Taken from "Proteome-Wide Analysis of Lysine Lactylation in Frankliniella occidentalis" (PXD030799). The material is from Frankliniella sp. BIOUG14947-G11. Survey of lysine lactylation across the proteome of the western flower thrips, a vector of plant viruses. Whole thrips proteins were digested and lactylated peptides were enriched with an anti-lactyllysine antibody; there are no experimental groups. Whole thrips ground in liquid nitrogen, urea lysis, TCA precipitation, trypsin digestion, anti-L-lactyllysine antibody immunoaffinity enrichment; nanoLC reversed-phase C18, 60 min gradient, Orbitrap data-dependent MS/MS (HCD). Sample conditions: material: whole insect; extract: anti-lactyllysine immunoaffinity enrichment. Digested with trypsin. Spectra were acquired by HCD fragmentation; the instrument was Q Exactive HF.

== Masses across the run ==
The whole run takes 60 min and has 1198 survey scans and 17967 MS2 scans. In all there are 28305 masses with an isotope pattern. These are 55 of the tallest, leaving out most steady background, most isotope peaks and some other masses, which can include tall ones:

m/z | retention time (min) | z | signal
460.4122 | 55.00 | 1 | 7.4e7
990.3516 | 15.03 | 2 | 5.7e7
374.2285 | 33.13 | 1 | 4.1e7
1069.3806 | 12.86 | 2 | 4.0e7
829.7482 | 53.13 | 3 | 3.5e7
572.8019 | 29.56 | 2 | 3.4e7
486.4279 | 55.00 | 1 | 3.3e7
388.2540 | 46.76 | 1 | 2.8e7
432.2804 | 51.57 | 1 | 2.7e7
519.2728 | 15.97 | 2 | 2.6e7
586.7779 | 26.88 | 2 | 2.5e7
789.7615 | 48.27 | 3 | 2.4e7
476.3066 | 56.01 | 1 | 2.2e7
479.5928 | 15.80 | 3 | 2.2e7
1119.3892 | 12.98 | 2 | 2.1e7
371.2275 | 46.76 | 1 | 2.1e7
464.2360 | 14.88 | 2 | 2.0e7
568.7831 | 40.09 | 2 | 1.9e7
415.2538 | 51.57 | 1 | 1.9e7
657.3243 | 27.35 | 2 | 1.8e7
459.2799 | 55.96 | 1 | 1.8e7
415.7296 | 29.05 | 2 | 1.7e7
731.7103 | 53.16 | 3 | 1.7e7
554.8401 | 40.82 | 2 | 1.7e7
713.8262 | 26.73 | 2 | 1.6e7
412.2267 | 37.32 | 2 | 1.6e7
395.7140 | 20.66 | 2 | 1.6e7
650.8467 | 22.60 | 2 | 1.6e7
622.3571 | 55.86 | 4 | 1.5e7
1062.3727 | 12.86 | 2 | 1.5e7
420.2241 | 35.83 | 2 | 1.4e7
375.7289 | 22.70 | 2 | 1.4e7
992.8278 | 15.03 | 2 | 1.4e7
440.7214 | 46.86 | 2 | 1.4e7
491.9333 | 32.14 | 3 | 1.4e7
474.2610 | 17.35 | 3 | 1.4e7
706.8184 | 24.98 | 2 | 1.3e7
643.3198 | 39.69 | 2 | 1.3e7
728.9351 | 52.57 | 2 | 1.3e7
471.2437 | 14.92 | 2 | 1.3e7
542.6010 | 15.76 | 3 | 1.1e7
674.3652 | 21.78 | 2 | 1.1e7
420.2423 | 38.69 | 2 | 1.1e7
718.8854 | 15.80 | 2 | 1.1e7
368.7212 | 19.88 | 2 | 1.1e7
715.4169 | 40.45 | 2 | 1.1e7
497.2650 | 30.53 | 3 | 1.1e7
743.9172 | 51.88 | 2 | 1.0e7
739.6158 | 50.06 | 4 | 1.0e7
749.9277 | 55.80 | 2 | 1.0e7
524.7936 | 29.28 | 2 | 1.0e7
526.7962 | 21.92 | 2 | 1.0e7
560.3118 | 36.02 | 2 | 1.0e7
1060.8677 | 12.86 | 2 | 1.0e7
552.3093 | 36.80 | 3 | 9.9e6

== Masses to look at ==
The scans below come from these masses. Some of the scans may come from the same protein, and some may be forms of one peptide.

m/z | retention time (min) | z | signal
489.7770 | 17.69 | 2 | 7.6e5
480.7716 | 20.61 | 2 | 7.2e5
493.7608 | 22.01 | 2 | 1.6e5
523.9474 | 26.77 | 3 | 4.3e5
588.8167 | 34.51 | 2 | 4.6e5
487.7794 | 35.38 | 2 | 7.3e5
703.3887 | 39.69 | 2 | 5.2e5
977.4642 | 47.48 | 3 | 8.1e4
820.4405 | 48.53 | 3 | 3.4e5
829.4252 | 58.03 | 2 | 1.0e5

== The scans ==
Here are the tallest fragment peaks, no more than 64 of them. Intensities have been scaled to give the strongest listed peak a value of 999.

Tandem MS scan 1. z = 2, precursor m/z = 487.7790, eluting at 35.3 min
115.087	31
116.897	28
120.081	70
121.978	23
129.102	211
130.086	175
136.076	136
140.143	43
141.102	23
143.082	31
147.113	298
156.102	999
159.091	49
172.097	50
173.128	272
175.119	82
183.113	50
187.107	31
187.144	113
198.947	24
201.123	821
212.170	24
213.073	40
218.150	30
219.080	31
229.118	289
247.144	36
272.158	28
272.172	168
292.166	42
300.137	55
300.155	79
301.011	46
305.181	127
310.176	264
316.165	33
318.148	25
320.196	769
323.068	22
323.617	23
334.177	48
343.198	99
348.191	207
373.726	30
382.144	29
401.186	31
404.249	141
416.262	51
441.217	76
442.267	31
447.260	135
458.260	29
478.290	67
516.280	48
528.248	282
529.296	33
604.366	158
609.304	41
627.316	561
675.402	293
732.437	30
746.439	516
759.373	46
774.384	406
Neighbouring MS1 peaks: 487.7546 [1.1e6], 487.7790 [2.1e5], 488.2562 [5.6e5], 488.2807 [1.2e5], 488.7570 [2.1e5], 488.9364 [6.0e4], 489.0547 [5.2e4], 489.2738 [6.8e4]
Fragment matches: y1 147.11, y2 218.15, y3 305.18, y4 404.25, y5 604.37, y6 675.40, y7 746.44, y7^2 373.73, b2 229.12, b3 300.16, y1-18 129.10, y1-17 130.09, a2 201.12, a3 272.16, int AAK(lac) 343.20, int AAK(lac)V 442.27, int AK(lac)VS 458.26
Ranked matches:
1. DLAAK(lac)VSAK | probable
From: Apolipophorins (LOC113210405, A0A9C6UD72, Frankliniella occidentalis)

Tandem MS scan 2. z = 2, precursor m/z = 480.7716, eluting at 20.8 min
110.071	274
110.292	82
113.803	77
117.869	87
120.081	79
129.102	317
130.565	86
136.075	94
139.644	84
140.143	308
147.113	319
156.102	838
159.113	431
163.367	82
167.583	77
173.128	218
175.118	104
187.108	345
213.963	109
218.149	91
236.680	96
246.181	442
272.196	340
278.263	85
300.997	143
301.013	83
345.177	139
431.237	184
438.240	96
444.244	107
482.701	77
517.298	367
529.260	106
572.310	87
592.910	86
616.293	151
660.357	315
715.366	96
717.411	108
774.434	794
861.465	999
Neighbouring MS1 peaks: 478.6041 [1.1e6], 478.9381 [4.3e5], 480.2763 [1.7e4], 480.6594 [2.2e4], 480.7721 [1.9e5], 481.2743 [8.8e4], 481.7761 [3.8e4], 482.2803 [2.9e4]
Fragment matches: y1 147.11, y2 246.18, y5 517.30, y6 717.41, y7 774.43, y8 861.47, y8^2 431.24, b2 187.11, b4 444.24, b7 715.37, y1-18 129.10, a2 159.11, int SGK(lac) 345.18
Ranked matches:
1. VSGK(lac)GVDVK | favoured
From: Apolipophorins (LOC113210405, A0A9C6UD72, Frankliniella occidentalis), if the peptide is right

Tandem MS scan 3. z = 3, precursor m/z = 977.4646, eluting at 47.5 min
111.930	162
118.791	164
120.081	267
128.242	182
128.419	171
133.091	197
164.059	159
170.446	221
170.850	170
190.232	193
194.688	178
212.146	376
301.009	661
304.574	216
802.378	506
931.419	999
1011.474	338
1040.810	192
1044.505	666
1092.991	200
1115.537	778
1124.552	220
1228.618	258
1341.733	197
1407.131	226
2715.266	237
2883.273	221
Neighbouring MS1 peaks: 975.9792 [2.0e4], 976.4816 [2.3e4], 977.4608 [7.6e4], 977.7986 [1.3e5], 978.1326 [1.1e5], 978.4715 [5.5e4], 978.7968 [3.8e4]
Fragment matches: y8 802.38, y9 931.42, y10 1044.51, y11 1115.54, y12 1228.62, imm(F) 120.08
Ranked matches:
1. ETHIK(hib)ADQ(deam)PSSGEFSLALEDNNGGAVR at M+1 | outside chance
From: Apolipophorins (LOC113210405, A0A9C6UD72, Frankliniella occidentalis), if the peptide is right

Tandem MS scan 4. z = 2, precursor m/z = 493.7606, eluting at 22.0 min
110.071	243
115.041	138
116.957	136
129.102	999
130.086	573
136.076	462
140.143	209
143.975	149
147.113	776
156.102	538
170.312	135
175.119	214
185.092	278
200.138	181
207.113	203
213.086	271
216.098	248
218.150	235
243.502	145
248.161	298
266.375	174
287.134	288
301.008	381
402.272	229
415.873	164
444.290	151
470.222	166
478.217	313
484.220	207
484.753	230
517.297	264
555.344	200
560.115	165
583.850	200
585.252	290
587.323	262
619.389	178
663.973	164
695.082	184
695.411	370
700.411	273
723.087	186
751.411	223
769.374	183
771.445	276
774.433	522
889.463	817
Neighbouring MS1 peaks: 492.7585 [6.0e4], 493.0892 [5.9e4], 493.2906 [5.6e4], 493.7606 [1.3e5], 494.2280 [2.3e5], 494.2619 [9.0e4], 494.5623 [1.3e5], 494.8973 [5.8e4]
Fragment matches: y1 147.11, y2 218.15, y4 402.27, y5 517.30, y7 774.43, y8 889.46, b2 213.09, b4 470.22, b5 585.25, b7 769.37, y1-18 129.10, y1-17 130.09, y2-18 200.14, a2 185.09, precursor-18^2 484.75
Ranked matches:
1. PDGK(lac)DLAAK | probable
From: Apolipophorins (LOC113210405, A0A9C6UD72, Frankliniella occidentalis)

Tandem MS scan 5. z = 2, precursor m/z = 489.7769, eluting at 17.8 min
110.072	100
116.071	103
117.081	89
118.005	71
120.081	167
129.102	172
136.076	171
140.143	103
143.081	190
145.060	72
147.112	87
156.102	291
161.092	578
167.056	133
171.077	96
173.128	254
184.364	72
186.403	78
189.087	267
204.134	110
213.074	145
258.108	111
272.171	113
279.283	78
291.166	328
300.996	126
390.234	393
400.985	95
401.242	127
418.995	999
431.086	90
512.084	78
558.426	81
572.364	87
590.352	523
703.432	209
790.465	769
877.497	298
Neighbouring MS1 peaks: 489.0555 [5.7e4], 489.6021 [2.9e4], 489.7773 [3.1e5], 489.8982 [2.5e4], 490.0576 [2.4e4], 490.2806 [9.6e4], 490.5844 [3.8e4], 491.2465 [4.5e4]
Fragment matches: y1 147.11, y2 204.13, y3 291.17, y4 390.23, y5 590.35, y6 703.43, y7 790.47, y8 877.50, b2 189.09, y1-18 129.10, b2-18 171.08, b3-18 258.11, a2 161.09, int SG 145.06
Ranked matches:
1. TSSLK(lac)VSGK | probable
From: Apolipophorins (LOC113210405, A0A9C6UD72, Frankliniella occidentalis)

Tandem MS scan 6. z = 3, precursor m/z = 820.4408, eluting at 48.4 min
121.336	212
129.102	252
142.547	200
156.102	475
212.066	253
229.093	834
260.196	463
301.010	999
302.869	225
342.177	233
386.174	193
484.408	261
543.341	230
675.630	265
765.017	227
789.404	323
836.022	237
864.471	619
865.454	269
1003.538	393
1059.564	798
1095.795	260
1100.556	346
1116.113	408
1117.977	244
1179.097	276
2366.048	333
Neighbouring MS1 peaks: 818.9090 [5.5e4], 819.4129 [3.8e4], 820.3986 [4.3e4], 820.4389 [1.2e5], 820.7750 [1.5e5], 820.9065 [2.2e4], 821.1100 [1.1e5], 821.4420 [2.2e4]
Fragment matches: y2 260.20, y7 865.45, y14^2 864.47, y17^2 1059.56, y18^2 1116.11, b2 229.09, b3 342.18, b18^2 1100.56, y1-18 129.10, b2-17 212.07
Ranked matches:
1. NNINYLGEHLLK(lac)LHQQPDIK | outside chance
From: Apolipophorins (LOC113210405, A0A9C6UD72, Frankliniella occidentalis), if the peptide is right

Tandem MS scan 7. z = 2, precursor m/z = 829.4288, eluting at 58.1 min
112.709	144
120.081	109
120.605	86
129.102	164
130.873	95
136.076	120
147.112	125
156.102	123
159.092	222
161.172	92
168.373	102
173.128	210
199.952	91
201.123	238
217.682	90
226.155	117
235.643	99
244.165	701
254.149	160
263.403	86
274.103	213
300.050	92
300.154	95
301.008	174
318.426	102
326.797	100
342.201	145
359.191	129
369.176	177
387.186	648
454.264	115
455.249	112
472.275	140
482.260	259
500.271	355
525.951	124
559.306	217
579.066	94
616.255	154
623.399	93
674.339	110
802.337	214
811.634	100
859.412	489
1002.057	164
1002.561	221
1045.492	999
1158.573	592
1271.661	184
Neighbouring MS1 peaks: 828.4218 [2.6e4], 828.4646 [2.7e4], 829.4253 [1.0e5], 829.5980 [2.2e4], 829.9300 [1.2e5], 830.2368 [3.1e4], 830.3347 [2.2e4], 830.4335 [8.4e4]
Fragment matches: y1 147.11, y2 244.17, y3 359.19, y4 559.31, y5 674.34, y7 859.41, y8 1045.49, y9 1158.57, y10 1271.66, b2 201.12, b4 387.19, b5 500.27, y1-18 129.10, y2-18 226.16, b3-18 254.15, b4-18 369.18, b5-18 482.26, a2 173.13, a5 472.28, int SAD 274.10, int ADL 300.15, int DLL 342.20, imm(W) 159.09
Ranked matches:
1. LSADLLWNADK(lac)DPK | probable
From: Apolipophorins (LOC113210405, A0A9C6UD72, Frankliniella occidentalis)

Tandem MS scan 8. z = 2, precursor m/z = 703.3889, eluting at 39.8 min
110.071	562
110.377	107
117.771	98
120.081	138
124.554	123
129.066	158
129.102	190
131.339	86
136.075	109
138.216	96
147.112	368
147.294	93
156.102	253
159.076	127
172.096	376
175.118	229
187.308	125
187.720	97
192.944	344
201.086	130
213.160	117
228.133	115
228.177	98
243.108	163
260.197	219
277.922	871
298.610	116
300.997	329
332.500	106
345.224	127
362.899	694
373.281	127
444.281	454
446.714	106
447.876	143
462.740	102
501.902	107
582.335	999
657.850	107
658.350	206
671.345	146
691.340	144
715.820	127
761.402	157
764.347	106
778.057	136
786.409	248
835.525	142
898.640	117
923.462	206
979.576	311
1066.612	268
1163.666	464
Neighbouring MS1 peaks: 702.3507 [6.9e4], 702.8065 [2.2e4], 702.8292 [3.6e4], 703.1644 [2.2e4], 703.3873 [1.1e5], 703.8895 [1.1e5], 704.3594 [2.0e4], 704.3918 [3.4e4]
Fragment matches: y1 147.11, y2 260.20, y3 373.28, y6 835.53, y8 979.58, y9 1066.61, y10 1163.67, y10^2 582.34, b2 129.07, b3 243.11, y1-18 129.10, imm(Y) 136.08
Ranked matches:
1. GANPSGSYK(lac)VIIK | probable
From: Apolipophorins (LOC113210405, A0A9C6UD72, Frankliniella occidentalis)

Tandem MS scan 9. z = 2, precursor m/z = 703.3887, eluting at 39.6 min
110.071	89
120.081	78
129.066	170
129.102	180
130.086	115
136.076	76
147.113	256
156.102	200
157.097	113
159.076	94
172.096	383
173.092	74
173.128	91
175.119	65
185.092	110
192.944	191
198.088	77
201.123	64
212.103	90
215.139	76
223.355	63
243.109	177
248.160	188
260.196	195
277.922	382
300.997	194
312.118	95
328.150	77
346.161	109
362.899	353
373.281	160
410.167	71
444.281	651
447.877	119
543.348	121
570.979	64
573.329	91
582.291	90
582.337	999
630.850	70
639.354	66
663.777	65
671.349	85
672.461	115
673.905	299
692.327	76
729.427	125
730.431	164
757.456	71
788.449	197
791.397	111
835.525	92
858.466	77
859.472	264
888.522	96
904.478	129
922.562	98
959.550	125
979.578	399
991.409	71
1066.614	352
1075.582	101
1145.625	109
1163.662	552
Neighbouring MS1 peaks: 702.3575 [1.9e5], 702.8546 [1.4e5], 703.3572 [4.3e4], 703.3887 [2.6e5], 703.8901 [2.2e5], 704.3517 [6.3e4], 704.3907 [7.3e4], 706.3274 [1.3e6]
Same precursor as scan 8 and at about the same time. Shared peaks include that scan's y1, y2, y3, y6, y8, y9, y10 and y10^2.
Fragment matches: y1 147.11, y2 260.20, y3 373.28, y5 672.46, y6 835.53, y7 922.56, y8 979.58, y9 1066.61, y10 1163.66, y10^2 582.34, y11^2 639.35, b2 129.07, b3 243.11, y1-18 129.10, y1-17 130.09, y10-18^2 573.33, y11-17^2 630.85, b5-17 410.17, int PSGSYK(lac) 692.33, imm(Y) 136.08
Ranked matches:
1. GANPSGSYK(lac)VIIK | probable
From: Apolipophorins (LOC113210405, A0A9C6UD72, Frankliniella occidentalis)

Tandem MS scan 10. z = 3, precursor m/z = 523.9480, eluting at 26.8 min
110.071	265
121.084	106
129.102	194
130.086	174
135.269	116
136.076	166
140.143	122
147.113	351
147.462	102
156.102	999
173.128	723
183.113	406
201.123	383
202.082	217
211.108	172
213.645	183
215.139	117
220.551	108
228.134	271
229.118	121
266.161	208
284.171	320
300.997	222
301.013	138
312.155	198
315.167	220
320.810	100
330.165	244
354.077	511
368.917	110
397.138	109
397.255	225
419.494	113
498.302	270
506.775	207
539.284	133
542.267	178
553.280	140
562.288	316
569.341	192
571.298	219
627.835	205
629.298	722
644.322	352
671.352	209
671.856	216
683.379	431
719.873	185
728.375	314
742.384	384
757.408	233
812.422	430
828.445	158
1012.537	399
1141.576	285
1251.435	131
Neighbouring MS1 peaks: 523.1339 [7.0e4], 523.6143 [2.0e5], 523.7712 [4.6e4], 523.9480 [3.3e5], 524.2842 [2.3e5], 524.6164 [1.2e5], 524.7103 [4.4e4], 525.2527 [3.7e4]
Fragment matches: no ion series assigned
Ranked matches: unidentified

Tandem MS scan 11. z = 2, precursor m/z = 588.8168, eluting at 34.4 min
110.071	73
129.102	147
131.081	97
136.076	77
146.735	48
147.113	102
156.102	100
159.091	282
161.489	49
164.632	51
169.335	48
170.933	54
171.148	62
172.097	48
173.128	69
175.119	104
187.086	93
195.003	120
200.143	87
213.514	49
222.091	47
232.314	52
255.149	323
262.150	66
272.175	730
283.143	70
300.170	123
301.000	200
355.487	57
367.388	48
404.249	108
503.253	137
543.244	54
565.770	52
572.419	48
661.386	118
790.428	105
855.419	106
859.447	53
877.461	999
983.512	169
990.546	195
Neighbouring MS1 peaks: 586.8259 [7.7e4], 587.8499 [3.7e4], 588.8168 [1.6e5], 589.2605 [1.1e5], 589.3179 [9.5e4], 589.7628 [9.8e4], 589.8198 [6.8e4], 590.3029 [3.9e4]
Fragment matches: y1 147.11, y4 404.25, y6 661.39, y7 790.43, y8 877.46, y9 990.55, b2 300.17, y1-18 129.10, y8-18 859.45, a2 272.18, imm(W) 159.09
Ranked matches:
1. WISEGK(lac)GSIK | probable
From: Apolipophorins (LOC113210405, A0A9C6UD72, Frankliniella occidentalis)

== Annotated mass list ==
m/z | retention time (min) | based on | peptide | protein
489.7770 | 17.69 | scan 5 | TSSLK(lac)VSGK | Apolipophorins (A0A9C6UD72)
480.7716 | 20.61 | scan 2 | VSGK(lac)GVDVK (uncertain) | Apolipophorins (A0A9C6UD72), if the peptide is right
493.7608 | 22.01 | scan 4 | PDGK(lac)DLAAK | Apolipophorins (A0A9C6UD72)
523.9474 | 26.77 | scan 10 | unknown | -
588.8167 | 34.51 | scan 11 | WISEGK(lac)GSIK | Apolipophorins (A0A9C6UD72)
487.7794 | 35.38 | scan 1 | DLAAK(lac)VSAK | Apolipophorins (A0A9C6UD72)
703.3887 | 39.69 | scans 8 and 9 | GANPSGSYK(lac)VIIK | Apolipophorins (A0A9C6UD72)
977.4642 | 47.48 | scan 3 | ETHIK(hib)ADQ(deam)PSSGEFSLALEDNNGGAVR at M+1 (only a guess) | Apolipophorins (A0A9C6UD72), if the peptide is right
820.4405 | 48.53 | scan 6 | NNINYLGEHLLK(lac)LHQQPDIK (only a guess) | Apolipophorins (A0A9C6UD72), if the peptide is right
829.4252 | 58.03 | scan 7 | LSADLLWNADK(lac)DPK | Apolipophorins (A0A9C6UD72)

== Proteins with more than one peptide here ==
- Scans 1, 4, 5, 7, 8, 9 and 11: 6 peptides of Apolipophorins (LOC113210405, A0A9C6UD72, Frankliniella occidentalis). These scans cover residues 1424-1436, 1482-1495, 1589-1597, 1617-1629 and 1637-1646 of its 3418 residues. Scans 2, 3 and 6 may belong here too.